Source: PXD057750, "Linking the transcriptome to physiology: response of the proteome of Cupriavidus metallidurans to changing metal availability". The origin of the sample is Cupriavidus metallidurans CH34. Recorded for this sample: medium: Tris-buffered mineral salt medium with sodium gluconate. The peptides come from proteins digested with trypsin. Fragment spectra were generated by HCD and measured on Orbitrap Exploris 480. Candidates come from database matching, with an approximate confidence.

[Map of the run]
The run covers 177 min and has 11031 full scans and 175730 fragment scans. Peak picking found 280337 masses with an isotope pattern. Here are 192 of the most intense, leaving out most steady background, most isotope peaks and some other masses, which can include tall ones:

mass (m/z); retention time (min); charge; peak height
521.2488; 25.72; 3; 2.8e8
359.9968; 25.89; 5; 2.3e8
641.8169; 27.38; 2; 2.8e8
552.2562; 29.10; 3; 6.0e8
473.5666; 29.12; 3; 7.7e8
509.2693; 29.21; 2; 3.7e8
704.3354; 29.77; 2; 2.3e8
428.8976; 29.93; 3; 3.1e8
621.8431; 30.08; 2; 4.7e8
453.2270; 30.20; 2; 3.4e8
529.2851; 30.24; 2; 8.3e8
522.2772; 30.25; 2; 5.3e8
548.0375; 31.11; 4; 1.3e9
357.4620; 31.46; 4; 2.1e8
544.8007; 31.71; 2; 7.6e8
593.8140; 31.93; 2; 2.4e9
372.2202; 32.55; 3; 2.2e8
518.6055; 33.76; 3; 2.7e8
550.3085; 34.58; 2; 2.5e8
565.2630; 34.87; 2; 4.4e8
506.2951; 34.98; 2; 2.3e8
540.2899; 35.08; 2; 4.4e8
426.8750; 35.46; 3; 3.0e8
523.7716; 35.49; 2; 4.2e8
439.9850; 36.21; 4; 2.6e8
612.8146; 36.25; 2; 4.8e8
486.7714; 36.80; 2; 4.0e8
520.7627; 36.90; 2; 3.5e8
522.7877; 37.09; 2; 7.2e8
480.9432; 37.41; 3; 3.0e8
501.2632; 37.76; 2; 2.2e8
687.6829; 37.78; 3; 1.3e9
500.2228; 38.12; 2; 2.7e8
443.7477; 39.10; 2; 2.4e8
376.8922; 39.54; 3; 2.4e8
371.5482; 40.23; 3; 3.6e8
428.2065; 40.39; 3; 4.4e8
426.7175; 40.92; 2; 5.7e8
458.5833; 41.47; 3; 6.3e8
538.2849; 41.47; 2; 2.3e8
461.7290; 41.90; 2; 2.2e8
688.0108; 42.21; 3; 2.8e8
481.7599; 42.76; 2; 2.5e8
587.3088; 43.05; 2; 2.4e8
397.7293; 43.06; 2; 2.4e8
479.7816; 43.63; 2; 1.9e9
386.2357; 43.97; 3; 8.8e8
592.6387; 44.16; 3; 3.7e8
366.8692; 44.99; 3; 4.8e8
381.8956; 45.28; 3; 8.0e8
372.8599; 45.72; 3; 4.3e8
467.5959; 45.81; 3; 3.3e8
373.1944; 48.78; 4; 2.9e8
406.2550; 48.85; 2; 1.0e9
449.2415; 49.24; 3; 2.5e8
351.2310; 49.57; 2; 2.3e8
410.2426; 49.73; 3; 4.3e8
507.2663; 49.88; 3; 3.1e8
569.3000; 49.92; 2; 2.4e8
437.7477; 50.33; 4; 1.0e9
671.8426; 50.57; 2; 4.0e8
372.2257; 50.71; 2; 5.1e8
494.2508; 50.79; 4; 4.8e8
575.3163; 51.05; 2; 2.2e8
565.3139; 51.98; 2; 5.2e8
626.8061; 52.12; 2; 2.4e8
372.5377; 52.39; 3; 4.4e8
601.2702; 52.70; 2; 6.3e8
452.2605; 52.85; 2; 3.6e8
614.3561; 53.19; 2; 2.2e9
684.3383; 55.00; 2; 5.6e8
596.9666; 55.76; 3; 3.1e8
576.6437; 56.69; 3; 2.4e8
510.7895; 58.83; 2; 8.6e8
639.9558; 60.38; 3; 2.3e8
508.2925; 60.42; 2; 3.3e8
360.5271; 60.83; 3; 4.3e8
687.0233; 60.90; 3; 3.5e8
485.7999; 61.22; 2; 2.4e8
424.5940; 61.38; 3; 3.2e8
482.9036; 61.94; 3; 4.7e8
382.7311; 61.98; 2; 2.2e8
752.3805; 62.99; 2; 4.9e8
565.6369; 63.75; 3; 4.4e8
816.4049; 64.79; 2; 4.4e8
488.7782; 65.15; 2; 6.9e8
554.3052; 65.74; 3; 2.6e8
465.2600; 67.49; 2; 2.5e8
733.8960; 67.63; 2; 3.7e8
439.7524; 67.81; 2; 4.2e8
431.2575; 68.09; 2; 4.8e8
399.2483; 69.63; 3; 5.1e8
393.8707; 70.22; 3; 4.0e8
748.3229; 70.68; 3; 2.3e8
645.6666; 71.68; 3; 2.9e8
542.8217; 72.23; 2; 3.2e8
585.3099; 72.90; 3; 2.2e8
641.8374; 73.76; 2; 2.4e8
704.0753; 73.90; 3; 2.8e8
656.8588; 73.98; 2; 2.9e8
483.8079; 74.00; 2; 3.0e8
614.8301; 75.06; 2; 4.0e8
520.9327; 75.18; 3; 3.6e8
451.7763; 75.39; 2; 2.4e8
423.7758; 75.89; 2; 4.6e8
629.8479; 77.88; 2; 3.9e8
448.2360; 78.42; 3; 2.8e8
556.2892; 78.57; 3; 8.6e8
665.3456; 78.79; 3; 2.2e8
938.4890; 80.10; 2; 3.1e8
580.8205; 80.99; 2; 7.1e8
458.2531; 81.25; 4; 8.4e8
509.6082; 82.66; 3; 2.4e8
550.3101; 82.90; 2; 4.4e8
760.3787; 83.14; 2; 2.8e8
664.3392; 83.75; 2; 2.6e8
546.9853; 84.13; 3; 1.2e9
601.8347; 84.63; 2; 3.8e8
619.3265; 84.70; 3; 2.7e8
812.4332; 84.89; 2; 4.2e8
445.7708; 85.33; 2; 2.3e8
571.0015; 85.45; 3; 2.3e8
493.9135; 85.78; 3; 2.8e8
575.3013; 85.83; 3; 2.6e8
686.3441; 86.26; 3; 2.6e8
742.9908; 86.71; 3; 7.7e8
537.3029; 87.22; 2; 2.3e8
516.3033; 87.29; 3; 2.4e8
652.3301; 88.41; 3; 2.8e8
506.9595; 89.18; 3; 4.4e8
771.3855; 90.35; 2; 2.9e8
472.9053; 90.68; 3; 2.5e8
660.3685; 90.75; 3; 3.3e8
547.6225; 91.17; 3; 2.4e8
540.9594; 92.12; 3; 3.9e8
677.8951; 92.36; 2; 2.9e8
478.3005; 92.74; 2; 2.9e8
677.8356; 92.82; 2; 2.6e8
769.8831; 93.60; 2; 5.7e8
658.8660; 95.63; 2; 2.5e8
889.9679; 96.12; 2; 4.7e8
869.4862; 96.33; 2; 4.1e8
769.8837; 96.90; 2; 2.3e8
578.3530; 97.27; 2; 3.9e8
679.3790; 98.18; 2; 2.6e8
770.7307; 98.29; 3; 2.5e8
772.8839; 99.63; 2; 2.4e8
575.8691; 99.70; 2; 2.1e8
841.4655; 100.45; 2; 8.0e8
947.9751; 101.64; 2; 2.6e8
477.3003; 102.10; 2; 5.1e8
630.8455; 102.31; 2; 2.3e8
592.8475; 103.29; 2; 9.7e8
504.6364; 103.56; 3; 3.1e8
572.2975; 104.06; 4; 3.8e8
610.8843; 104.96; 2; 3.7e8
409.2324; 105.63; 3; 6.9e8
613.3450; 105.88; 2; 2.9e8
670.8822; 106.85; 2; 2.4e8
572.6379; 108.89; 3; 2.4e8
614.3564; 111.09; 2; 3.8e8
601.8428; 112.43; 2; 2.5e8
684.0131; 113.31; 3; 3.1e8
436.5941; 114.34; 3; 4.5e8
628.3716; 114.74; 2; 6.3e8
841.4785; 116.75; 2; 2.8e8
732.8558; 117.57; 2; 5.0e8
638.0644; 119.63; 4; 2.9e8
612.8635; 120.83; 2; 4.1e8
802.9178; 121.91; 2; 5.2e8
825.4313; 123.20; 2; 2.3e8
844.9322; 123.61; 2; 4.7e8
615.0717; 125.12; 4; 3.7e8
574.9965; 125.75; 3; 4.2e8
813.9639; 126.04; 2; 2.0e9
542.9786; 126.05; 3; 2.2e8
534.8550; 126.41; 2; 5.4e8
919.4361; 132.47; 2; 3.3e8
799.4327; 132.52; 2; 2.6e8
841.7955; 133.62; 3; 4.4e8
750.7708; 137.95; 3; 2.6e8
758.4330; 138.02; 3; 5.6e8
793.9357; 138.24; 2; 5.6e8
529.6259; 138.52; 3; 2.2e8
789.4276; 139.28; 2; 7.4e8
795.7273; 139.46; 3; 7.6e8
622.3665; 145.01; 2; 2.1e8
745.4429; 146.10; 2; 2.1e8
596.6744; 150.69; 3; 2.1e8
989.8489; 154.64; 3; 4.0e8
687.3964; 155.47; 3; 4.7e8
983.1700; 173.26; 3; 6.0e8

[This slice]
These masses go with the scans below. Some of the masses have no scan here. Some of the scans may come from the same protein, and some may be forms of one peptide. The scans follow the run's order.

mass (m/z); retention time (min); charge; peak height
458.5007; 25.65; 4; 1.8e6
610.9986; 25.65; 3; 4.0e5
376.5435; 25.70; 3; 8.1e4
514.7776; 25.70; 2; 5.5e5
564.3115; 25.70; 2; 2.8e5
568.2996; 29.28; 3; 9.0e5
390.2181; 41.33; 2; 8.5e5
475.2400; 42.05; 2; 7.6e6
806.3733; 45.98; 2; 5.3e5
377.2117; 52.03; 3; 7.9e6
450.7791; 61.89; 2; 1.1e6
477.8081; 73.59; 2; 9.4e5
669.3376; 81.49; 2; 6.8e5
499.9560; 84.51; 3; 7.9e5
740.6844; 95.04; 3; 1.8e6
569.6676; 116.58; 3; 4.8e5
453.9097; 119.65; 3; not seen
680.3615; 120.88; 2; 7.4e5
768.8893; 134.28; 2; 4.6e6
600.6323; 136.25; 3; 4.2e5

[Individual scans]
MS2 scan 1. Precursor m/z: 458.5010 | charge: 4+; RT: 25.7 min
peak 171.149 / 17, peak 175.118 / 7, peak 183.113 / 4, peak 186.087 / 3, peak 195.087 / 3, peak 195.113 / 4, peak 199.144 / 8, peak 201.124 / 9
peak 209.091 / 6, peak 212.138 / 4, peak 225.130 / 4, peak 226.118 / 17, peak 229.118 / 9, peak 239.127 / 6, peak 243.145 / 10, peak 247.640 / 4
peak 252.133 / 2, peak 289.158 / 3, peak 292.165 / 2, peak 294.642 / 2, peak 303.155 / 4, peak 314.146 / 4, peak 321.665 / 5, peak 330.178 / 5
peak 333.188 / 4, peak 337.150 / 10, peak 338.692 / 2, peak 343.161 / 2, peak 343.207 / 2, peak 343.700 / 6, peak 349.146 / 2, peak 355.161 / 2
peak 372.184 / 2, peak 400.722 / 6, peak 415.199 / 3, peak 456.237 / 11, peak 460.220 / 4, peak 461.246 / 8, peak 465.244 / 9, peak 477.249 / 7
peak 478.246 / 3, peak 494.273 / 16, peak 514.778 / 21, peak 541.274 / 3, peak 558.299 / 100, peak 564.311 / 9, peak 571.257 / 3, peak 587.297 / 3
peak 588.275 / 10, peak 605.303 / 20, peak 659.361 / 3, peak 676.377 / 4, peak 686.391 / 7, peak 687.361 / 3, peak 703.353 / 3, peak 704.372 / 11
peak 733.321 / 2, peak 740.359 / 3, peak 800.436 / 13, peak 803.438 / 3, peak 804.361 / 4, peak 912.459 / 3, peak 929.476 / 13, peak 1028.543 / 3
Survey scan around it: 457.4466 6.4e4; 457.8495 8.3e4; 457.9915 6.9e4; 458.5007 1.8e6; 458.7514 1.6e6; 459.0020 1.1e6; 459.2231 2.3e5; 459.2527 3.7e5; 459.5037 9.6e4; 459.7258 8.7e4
Shortlist:
* KYGQQVVVENKPGAGTR | 99%
Peak annotations:
* 175.12 = y1
* 333.19 = y3
* 461.25 = y5
* 558.30 = y6
* 686.39 = y7
* 343.70 = y7++
* 800.44 = y8
* 400.72 = y8++
* 929.48 = y9
* 465.24 = y9++
* 1028.54 = y10
* 514.78 = y10++
* 564.31 = y11++
* 292.17 = b2
* 477.25 = b4
* 239.13 = b4++
* 605.30 = b5
* 303.16 = b5++
* 704.37 = b6
* 803.44 = b7
* 541.27 = y6-NH3
* 912.46 = y9-NH3
* 456.24 = y9-H2O++
* 460.22 = b4-NH3
* 587.30 = b5-H2O
* 588.28 = b5-NH3
* 294.64 = b5-NH3++
* 676.38 = a6
* 171.15 = internal VV-CO
* 186.09 = internal GQ
* 199.14 = internal VV
* 201.12 = internal VE-CO
* 226.12 = internal PGA
* 229.12 = internal VE
* 243.15 = internal NK
* 314.15 = internal GQQ
* 343.16 = internal VEN

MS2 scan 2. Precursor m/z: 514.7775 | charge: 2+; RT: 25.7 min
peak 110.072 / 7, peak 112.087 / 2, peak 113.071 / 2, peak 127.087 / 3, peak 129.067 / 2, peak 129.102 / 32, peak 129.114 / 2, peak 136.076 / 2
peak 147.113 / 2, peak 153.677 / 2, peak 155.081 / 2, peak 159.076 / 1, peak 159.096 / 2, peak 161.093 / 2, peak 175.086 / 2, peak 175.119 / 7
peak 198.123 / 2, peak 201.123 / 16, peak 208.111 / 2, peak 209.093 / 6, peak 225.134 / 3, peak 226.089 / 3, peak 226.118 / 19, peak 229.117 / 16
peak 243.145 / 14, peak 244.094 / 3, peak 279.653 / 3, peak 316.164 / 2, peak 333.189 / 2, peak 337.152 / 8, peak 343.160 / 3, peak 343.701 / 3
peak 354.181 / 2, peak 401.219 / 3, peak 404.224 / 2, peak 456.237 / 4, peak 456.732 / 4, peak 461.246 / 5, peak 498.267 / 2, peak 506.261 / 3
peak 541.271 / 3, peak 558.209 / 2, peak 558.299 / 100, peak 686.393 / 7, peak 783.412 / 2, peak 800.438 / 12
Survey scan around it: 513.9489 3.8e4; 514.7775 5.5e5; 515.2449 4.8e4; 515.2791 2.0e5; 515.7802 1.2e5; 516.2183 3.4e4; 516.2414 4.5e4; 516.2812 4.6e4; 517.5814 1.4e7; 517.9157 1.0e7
Against scan 1, this peptide measures about 802.43 Da lighter. The peaks in common include that scan's y1, y3, y5, y6, y7, y7++ and y8.
Shortlist:
* VENKPGAGTR | 99%
Peak annotations:
* 175.12 = y1
* 333.19 = y3
* 404.22 = y4
* 461.25 = y5
* 558.30 = y6
* 279.65 = y6++
* 686.39 = y7
* 343.70 = y7++
* 800.44 = y8
* 229.12 = b2
* 343.16 = b3
* 316.16 = y3-NH3
* 541.27 = y6-NH3
* 783.41 = y8-NH3
* 456.24 = y9-H2O++
* 456.73 = y9-NH3++
* 201.12 = a2
* 506.26 = precursor-NH3++
* 127.09 = internal PG-CO
* 129.07 = internal GA
* 155.08 = internal PG
* 159.08 = internal GT
* 226.12 = internal PGA
* 243.15 = internal NK
* 244.09 = internal EN
* 112.09 = imm(R-NH3)
* 129.11 = imm(R)

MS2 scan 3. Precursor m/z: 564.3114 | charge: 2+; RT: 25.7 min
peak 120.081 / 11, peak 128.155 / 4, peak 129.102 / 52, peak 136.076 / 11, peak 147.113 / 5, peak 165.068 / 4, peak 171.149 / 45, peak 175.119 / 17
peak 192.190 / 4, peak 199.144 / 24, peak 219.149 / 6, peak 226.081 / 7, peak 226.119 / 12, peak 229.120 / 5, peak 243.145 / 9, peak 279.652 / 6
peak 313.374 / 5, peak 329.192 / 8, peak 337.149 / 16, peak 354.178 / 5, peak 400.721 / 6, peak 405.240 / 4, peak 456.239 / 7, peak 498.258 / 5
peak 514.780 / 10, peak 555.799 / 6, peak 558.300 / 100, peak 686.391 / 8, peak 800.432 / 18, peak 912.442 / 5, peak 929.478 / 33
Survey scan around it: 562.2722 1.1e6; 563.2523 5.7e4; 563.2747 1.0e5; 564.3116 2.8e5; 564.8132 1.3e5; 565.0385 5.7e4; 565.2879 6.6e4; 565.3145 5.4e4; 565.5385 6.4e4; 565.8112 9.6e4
Compared with scan 2, this peptide measures about 99.07 Da heavier. The two peak together, so the shorter may have broken off the longer in the ion source. Recurring here: scan 2's y1, y6, y6++, y7 and y8.
Shortlist:
* VVENKPGAGTR | 99%
Peak annotations:
* 175.12 = y1
* 558.30 = y6
* 279.65 = y6++
* 686.39 = y7
* 800.43 = y8
* 400.72 = y8++
* 929.48 = y9
* 514.78 = y10++
* 199.14 = b2
* 912.44 = y9-NH3
* 456.24 = y9-H2O++
* 171.15 = a2
* 555.80 = precursor-NH3++
* 226.12 = internal PGA
* 243.15 = internal NK

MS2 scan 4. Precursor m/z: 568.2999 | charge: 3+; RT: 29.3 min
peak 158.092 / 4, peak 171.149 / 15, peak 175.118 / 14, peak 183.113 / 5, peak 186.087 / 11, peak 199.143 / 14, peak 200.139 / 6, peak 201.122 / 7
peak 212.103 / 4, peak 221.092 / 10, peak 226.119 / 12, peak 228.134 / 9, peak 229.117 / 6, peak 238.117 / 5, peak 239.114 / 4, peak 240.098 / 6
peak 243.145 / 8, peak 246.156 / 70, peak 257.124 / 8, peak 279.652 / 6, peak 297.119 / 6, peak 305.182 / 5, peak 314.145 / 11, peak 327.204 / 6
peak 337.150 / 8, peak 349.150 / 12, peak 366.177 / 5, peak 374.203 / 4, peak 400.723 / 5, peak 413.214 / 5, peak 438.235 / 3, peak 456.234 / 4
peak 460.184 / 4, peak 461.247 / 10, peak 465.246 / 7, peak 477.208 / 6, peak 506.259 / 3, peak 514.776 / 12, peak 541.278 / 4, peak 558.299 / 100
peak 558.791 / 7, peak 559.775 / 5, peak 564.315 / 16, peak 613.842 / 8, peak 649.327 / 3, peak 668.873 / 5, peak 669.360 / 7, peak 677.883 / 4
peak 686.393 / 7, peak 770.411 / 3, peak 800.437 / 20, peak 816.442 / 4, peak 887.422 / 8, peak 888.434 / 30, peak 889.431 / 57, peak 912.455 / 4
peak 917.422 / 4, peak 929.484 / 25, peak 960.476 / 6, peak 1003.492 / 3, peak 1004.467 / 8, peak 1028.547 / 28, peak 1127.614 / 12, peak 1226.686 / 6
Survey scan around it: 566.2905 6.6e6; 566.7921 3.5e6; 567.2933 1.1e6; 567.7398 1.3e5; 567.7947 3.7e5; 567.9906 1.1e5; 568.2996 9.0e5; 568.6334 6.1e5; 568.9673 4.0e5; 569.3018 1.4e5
Against scan 1, the neutral mass is about 128.10 Da lighter. The peaks in common include that scan's y7, y8, y8++, y9, y9++, y10, y10++ and y11++. Shifted by that mass, divided by the ion's charge: that scan's b4 to 349.15 (b3 here), b5 to 477.21 (b4 here), y7++ to 279.65 (y6++ here).
Shortlist:
* YGQQVVVENKPGAGTR | 99%
Peak annotations:
* 175.12 = y1
* 461.25 = y5
* 558.30 = y6
* 279.65 = y6++
* 686.39 = y7
* 800.44 = y8
* 400.72 = y8++
* 929.48 = y9
* 465.25 = y9++
* 1028.55 = y10
* 514.78 = y10++
* 1127.61 = y11
* 564.32 = y11++
* 1226.69 = y12
* 613.84 = y12++
* 677.88 = y13++
* 770.41 = y15++
* 221.09 = b2
* 349.15 = b3
* 477.21 = b4
* 158.09 = y1-NH3
* 541.28 = y6-NH3
* 669.36 = y7-NH3
* 912.46 = y9-NH3
* 456.23 = y9-H2O++
* 506.26 = y10-NH3++
* 668.87 = y13-H2O++
* 460.18 = b4-NH3
* 171.15 = internal VV-CO
* 186.09 = internal GQ
* 199.14 = internal VV
* 200.14 = internal QV-CO
* 201.12 = internal VE-CO
* 226.12 = internal PGA
* 228.13 = internal QV
* 229.12 = internal VE
* 243.15 = internal NK
* 257.12 = internal QQ
* 314.15 = internal GQQ
* 327.20 = internal QVV
* 413.21 = internal GQQV

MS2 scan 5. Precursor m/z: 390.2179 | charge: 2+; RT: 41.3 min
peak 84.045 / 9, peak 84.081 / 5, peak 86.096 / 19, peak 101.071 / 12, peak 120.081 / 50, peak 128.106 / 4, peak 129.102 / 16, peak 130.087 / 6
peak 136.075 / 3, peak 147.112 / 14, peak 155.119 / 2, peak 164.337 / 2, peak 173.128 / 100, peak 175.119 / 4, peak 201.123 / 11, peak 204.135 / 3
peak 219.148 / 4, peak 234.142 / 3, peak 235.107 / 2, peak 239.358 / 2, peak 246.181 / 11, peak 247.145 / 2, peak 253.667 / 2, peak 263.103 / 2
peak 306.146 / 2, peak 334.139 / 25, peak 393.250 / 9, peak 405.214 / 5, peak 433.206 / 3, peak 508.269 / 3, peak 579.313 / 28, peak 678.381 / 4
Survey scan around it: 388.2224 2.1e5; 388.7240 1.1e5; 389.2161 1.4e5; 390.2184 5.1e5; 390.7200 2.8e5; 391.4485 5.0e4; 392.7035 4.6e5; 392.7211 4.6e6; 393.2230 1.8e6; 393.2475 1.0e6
Shortlist:
* TVADFVK | 95%
Peak annotations:
* 147.11 = y1
* 246.18 = y2
* 393.25 = y3
* 579.31 = y5
* 678.38 = y6
* 201.12 = b2
* 129.10 = y1-H2O
* 130.09 = y1-NH3
* 173.13 = a2
* 219.15 = internal FV-CO
* 235.11 = internal DF-CO
* 247.15 = internal FV
* 263.10 = internal DF
* 334.14 = internal ADF
* 433.21 = internal VADF
* 84.08 = imm(K-NH3)
* 120.08 = imm(F)

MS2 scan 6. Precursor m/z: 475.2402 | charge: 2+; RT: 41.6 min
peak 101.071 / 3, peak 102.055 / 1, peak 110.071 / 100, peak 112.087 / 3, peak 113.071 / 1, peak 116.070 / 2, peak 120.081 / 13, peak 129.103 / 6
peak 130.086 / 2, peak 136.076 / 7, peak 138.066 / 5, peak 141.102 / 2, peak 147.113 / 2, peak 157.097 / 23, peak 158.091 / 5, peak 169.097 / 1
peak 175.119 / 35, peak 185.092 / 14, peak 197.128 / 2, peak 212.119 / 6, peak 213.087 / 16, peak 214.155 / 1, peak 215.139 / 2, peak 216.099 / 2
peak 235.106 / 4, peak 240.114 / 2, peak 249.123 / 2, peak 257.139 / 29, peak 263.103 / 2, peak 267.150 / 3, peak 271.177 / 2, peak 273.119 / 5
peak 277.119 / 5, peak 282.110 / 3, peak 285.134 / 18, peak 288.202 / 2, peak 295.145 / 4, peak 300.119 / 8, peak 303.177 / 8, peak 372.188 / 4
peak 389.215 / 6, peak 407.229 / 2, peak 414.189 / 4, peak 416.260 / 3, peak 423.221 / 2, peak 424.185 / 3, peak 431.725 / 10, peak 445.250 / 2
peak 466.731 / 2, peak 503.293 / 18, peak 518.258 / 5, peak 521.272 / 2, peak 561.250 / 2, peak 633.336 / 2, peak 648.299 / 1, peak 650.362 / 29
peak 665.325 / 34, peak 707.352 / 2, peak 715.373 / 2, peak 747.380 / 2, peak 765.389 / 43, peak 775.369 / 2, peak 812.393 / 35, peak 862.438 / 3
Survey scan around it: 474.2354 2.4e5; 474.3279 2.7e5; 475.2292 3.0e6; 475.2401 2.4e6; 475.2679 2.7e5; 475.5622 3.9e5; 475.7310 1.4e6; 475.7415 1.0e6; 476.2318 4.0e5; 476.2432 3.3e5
Shortlist:
* SPDFSQIR | 99%
Peak annotations:
* 175.12 = y1
* 288.20 = y2
* 416.26 = y3
* 503.29 = y4
* 650.36 = y5
* 765.39 = y6
* 862.44 = y7
* 431.73 = y7++
* 185.09 = b2
* 300.12 = b3
* 775.37 = b7
* 158.09 = y1-NH3
* 271.18 = y2-NH3
* 633.34 = y5-NH3
* 747.38 = y6-H2O
* 282.11 = b3-H2O
* 157.10 = a2
* 466.73 = precursor-NH3++
* 101.07 = imm(Q)
* 112.09 = imm(R-NH3)
* 120.08 = imm(F)
Apparently also in the isolation window: HFFEVDR (2+), giving b2 285.13, y3 389.22, y4 518.26, y5 665.33, y6 812.39

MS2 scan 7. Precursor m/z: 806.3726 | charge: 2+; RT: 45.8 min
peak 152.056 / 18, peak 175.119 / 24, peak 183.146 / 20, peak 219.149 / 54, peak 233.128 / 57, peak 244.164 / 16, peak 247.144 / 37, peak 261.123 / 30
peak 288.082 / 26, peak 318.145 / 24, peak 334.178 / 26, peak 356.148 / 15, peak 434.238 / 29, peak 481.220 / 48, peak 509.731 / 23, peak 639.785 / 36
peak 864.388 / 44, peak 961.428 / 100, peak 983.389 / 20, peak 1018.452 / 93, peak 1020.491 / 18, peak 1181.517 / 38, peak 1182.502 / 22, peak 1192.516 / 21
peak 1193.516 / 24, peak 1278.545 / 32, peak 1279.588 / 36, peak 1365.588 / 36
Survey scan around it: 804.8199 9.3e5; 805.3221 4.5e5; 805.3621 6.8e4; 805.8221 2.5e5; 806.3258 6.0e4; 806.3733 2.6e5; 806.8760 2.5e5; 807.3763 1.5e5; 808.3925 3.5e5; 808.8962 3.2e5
Shortlist:
* FVSPYGPGGSNDTSAR | 99%
Peak annotations:
* 175.12 = y1
* 434.24 = y4
* 864.39 = y9
* 961.43 = y10
* 481.22 = y10++
* 1018.45 = y11
* 509.73 = y11++
* 1181.52 = y12
* 639.79 = y13++
* 1365.59 = y14
* 247.14 = b2
* 334.18 = b3
* 219.15 = a2
* 233.13 = internal PY-CO
* 261.12 = internal PY
* 318.15 = internal PYG

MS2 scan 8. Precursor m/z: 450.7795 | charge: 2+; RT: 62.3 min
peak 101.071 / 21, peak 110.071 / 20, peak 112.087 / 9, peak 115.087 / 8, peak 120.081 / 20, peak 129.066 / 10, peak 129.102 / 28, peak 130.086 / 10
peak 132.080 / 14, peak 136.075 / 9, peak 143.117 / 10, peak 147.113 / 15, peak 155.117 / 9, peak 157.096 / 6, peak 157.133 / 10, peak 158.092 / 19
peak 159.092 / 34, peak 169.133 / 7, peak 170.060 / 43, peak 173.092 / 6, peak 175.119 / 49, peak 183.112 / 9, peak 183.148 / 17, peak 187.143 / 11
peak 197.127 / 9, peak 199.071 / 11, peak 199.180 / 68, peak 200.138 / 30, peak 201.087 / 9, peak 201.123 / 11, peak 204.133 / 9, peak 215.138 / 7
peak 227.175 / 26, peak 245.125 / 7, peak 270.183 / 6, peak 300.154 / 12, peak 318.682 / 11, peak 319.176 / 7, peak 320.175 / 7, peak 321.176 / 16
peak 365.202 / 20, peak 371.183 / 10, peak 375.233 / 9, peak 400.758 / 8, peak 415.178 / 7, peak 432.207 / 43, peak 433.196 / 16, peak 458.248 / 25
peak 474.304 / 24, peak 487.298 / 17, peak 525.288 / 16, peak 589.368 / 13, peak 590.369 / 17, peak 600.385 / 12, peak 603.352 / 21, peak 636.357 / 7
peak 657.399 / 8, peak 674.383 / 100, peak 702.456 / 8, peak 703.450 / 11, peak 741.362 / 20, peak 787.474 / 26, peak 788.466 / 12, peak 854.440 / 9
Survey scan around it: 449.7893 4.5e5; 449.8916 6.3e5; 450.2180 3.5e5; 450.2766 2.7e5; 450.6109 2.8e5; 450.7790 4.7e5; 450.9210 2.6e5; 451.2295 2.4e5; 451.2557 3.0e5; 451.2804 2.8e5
Shortlist:
* ILAEVLSR | 99%
Peak annotations:
* 175.12 = y1
* 375.23 = y3
* 474.30 = y4
* 603.35 = y5
* 674.38 = y6
* 787.47 = y7
* 227.18 = b2
* 158.09 = y1-NH3
* 245.13 = y2-NH3
* 199.18 = a2
* 300.15 = internal AEV
* 112.09 = imm(R-NH3)

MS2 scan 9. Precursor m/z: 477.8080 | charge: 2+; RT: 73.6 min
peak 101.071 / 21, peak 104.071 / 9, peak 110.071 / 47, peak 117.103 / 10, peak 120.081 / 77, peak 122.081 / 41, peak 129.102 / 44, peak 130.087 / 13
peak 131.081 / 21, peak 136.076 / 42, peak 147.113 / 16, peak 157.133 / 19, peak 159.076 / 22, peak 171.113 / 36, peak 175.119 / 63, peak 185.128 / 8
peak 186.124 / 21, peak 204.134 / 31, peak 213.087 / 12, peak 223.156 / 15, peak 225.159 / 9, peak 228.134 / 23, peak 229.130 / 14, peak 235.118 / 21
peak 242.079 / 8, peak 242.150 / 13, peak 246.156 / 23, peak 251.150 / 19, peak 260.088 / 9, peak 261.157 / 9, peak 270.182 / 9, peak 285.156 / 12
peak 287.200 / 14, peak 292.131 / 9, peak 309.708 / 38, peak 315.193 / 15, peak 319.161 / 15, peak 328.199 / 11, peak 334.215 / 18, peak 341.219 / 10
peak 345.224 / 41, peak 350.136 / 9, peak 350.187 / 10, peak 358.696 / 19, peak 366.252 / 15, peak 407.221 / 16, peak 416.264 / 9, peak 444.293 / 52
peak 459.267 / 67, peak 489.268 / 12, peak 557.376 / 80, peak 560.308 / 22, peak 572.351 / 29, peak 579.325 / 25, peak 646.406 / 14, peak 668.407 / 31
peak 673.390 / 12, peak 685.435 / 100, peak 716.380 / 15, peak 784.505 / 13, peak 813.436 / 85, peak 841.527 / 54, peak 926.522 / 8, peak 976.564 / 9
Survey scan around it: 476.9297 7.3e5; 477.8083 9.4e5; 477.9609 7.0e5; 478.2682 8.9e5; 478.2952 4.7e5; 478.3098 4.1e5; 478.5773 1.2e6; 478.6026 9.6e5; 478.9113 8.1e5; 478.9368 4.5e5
Shortlist:
* LGVQLVVAR | 99%
Peak annotations:
* 175.12 = y1
* 246.16 = y2
* 345.22 = y3
* 444.29 = y4
* 557.38 = y5
* 685.44 = y6
* 784.51 = y7
* 841.53 = y8
* 171.11 = b2
* 270.18 = b3
* 229.13 = y2-NH3
* 328.20 = y3-NH3
* 668.41 = y6-NH3
* 285.16 = internal GVQ
* 341.22 = internal VQL
* 101.07 = imm(Q)

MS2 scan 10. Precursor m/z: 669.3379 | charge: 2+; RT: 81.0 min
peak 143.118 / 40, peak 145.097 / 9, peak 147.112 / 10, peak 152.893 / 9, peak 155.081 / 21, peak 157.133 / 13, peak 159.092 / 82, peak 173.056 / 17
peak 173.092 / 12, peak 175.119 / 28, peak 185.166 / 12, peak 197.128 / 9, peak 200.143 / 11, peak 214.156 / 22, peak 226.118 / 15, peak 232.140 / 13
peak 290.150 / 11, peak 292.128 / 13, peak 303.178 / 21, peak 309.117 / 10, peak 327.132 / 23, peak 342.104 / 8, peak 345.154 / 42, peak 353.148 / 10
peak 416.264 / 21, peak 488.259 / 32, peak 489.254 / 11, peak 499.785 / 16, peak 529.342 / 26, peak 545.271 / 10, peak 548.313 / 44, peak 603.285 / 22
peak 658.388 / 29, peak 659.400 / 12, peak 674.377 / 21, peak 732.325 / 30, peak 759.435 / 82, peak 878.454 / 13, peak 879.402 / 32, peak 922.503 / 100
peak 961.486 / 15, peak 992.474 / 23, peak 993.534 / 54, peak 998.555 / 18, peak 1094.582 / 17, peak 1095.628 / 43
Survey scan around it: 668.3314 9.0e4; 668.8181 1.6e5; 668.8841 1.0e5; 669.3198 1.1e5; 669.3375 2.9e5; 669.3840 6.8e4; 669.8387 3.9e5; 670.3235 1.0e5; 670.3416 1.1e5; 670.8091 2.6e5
Shortlist:
* GDATAYTELLAGR | 99%
Peak annotations:
* 175.12 = y1
* 232.14 = y2
* 303.18 = y3
* 416.26 = y4
* 529.34 = y5
* 658.39 = y6
* 759.44 = y7
* 922.50 = y8
* 993.53 = y9
* 1094.58 = y10
* 173.06 = b2
* 327.13 = b4-H2O
* 145.10 = internal AT-CO
* 155.08 = internal AT-H2O
* 173.09 = internal AT

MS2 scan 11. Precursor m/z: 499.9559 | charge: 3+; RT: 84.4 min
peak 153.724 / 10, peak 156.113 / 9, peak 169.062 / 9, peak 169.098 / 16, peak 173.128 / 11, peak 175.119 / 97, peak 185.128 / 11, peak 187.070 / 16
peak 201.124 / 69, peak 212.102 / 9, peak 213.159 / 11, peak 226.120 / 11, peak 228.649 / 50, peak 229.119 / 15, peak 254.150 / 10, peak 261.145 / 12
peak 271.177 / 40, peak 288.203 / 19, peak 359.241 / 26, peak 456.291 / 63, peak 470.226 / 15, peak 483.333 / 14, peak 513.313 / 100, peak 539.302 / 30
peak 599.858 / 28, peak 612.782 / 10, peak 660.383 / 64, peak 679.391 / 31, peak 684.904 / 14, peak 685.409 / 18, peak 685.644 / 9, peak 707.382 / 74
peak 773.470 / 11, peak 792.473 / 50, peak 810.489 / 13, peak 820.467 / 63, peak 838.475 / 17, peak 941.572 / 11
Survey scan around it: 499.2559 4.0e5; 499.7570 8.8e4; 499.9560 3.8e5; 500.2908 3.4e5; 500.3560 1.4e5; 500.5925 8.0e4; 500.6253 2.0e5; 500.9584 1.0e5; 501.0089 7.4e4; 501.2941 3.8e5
Shortlist:
* EGLTRPALFGPALR | 99%
Peak annotations:
* 175.12 = y1
* 288.20 = y2
* 359.24 = y3
* 456.29 = y4
* 228.65 = y4++
* 513.31 = y5
* 660.38 = y6
* 773.47 = y7
* 599.86 = y11++
* 684.90 = y13++
* 187.07 = b2
* 838.48 = b8
* 271.18 = y2-NH3
* 169.06 = b2-H2O
* 539.30 = b5-H2O
* 707.38 = b7-H2O
* 820.47 = b8-H2O
* 169.10 = internal PA
* 185.13 = internal AL
* 226.12 = internal GPA
* 685.41 = y13++ isotope

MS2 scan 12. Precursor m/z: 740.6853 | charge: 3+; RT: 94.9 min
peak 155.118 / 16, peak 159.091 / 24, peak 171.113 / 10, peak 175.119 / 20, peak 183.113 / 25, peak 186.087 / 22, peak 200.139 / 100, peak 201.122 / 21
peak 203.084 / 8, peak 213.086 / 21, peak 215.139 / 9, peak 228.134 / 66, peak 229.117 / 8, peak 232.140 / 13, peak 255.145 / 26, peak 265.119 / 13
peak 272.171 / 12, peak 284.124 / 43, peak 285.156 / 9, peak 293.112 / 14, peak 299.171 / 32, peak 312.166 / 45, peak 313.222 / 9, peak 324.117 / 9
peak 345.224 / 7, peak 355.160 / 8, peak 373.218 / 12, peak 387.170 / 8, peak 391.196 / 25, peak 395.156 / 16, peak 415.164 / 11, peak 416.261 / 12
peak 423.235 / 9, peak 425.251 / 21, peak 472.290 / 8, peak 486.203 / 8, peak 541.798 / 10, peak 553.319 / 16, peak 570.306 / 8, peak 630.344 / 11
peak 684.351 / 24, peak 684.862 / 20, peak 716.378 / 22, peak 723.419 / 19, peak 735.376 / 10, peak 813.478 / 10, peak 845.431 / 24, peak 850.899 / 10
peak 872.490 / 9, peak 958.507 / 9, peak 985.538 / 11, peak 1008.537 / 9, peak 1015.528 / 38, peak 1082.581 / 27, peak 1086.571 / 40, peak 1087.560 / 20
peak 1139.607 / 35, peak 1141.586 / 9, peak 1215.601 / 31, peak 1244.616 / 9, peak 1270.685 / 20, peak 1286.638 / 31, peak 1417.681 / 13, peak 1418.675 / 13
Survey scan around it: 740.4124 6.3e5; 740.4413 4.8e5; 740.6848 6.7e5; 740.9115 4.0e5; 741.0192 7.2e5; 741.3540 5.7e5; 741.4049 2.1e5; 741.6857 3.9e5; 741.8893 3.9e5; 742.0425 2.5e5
Shortlist:
* NLYEPDAMAEAGIEYHAIGR | 99%
Peak annotations:
* 175.12 = y1
* 232.14 = y2
* 345.22 = y3
* 416.26 = y4
* 553.32 = y5
* 716.38 = y6
* 845.43 = y7
* 958.51 = y8
* 1015.53 = y9
* 1086.57 = y10
* 1215.60 = y11
* 1286.64 = y12
* 1417.68 = y13
* 850.90 = y16++
* 228.13 = b2
* 391.20 = b3
* 200.14 = a2
* 284.12 = internal PDA
* 415.16 = internal PDAM
* 486.20 = internal PDAMA
* 1418.68 = y13 isotope
Apparently also in the isolation window: GLGIGPGDEVIVTPR (2+), giving b2 171.11, y2 272.17, y3 373.22, y4 472.29, y7 813.48, b11 1008.54, y10 1082.58, y11 1139.61

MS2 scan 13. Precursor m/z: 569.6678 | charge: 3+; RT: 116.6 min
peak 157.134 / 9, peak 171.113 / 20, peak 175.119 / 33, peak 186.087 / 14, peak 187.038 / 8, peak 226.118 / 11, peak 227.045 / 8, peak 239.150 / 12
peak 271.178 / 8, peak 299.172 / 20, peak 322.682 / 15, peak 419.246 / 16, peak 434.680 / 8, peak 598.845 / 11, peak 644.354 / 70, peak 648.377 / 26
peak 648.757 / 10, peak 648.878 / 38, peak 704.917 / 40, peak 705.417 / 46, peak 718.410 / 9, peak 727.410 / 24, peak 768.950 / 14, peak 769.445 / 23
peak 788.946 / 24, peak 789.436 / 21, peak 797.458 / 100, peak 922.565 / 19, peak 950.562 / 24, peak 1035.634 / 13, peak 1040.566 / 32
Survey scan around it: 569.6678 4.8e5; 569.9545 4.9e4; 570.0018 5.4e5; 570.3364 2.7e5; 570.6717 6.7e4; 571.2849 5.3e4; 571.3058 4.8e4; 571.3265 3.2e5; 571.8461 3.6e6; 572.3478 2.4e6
Shortlist:
* LGQIVRPWLPQMLR | 99%
Peak annotations:
* 175.12 = y1
* 419.25 = y3
* 644.35 = y5
* 322.68 = y5++
* 1040.57 = y8
* 598.85 = y9++
* 648.38 = y10++
* 704.92 = y11++
* 768.95 = y12++
* 797.46 = y13++
* 171.11 = b2
* 299.17 = b3
* 950.56 = b8
* 788.95 = y13-NH3++
* 271.18 = a3
* 922.57 = a8
* 186.09 = internal GQ
* 226.12 = internal PQ
* 648.88 = y10++ isotope
* 705.42 = y11++ isotope
* 769.45 = y12++ isotope

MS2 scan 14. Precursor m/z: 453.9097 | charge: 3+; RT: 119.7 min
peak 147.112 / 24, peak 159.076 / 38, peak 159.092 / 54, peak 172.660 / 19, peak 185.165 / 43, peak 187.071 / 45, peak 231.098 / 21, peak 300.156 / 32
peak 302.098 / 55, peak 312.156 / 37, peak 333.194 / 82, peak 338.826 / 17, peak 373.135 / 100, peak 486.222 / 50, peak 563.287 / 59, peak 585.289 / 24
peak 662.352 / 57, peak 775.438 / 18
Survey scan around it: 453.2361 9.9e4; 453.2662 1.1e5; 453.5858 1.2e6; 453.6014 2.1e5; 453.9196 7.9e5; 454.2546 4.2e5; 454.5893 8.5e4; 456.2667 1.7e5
Shortlist:
* DADALVIVTEWK | 99%
Peak annotations:
* 147.11 = y1
* 333.19 = y2
* 563.29 = y4
* 662.35 = y5
* 775.44 = y6
* 187.07 = b2
* 302.10 = b3
* 373.14 = b4
* 486.22 = b5
* 585.29 = b6
* 159.08 = a2
* 231.10 = internal TE
* 300.16 = internal DAL
* 159.09 = imm(W)

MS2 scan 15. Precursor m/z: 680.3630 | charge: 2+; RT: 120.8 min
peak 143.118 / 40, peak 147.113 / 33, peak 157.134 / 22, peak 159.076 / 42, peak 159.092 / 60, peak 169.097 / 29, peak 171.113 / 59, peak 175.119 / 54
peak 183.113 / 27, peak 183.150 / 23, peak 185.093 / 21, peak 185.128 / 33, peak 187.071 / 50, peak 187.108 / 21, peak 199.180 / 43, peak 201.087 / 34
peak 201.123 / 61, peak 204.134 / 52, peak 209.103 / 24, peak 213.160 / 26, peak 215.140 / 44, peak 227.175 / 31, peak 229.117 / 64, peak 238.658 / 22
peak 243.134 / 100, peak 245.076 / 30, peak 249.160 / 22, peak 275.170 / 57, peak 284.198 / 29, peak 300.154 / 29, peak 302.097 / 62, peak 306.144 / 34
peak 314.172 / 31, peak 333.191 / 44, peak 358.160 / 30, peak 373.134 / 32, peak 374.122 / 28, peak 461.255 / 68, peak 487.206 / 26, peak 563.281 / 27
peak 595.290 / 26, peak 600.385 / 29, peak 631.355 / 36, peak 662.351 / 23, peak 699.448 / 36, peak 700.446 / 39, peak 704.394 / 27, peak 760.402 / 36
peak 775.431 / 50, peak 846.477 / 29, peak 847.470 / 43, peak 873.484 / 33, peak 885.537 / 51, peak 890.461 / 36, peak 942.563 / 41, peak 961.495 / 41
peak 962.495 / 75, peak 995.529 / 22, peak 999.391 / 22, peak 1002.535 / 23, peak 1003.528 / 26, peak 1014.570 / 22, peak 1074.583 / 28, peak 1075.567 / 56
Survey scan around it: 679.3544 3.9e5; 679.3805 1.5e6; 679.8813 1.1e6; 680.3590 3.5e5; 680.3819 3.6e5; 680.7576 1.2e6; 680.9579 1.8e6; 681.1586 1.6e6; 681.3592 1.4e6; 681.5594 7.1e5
The same neutral mass as scan 14, at another charge. Shared peaks include scan 14's b2, b3, b4, y1, y2, y4, y5 and y6.
Shortlist:
* DADALVIVTEWK | 99%
Peak annotations:
* 147.11 = y1
* 333.19 = y2
* 563.28 = y4
* 662.35 = y5
* 775.43 = y6
* 187.07 = b2
* 302.10 = b3
* 373.13 = b4
* 159.08 = a2
* 159.09 = imm(W)

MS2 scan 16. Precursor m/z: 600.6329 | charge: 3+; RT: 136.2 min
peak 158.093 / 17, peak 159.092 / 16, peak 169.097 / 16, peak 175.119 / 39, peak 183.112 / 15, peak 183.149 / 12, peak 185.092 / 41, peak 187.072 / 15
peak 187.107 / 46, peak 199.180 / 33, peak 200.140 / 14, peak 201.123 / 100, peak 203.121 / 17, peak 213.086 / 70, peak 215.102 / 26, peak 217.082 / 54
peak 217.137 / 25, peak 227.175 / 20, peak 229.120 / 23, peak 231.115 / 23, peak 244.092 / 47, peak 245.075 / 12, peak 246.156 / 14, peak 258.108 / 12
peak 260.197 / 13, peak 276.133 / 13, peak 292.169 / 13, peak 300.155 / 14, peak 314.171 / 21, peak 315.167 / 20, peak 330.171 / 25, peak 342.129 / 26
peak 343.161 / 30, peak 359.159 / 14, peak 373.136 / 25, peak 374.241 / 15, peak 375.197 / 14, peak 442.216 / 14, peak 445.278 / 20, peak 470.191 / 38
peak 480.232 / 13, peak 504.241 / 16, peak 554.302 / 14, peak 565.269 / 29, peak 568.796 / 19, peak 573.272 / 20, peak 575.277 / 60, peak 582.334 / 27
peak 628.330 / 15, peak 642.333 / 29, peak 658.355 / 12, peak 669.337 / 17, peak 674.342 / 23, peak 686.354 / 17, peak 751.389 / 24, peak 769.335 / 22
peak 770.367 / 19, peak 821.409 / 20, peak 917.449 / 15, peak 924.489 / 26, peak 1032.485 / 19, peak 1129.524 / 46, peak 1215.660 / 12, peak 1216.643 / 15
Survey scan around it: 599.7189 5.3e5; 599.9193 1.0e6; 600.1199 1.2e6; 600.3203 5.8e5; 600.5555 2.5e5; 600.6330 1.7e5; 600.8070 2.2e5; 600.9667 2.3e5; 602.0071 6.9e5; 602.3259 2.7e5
Shortlist:
* DLSELLPDFTDELHR | 99%
Peak annotations:
* 175.12 = y1
* 554.30 = y4
* 669.34 = y5
* 770.37 = y6
* 917.45 = y7
* 1032.49 = y8
* 1129.52 = y9
* 565.27 = y9++
* 229.12 = b2
* 158.09 = y1-NH3
* 201.12 = a2

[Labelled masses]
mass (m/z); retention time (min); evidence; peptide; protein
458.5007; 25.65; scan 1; KYGQQVVVENKPGAGTR; bug
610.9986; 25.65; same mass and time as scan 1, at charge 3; KYGQQVVVENKPGAGTR; bug
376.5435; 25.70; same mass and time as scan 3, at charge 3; VVENKPGAGTR; bug
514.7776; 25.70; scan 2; VENKPGAGTR; bug
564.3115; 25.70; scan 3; VVENKPGAGTR; bug
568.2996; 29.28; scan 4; YGQQVVVENKPGAGTR; bug
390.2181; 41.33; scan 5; TVADFVK; bug
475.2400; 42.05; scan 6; SPDFSQIR; ugd
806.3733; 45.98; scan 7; FVSPYGPGGSNDTSAR; bug
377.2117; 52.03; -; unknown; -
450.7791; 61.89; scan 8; ILAEVLSR; bug
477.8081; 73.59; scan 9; LGVQLVVAR; glcF
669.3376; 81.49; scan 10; GDATAYTELLAGR; bug
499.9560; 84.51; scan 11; EGLTRPALFGPALR; glcF
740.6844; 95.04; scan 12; NLYEPDAMAEAGIEYHAIGR; ugd
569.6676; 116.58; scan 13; LGQIVRPWLPQMLR; glcF
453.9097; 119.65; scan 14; DADALVIVTEWK; ugd
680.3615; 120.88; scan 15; DADALVIVTEWK; ugd
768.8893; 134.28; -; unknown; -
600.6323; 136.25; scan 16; DLSELLPDFTDELHR; glcF

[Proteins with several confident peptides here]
- Scans 1, 2, 3, 4, 5, 7, 8 and 10: 8 peptides of Extra-cytoplasmic solute receptor protein (bug, Q1LGD8). These scans cover residues 36-76, 140-146 and 188-200 of its 325 residues.
- Scans 6, 12, 14 and 15: 3 peptides of UDP-glucose 6-dehydrogenase (ugd, Q1LQG4). These scans cover residues 398-409, 413-420 and 433-452 of its 457 residues.
- Scans 9, 11, 13 and 16: 4 peptides of Glycolate oxidase iron-sulfur subunit (glcF, Q1LJ74). These scans cover residues 126-153, 201-209 and 286-300 of its 423 residues.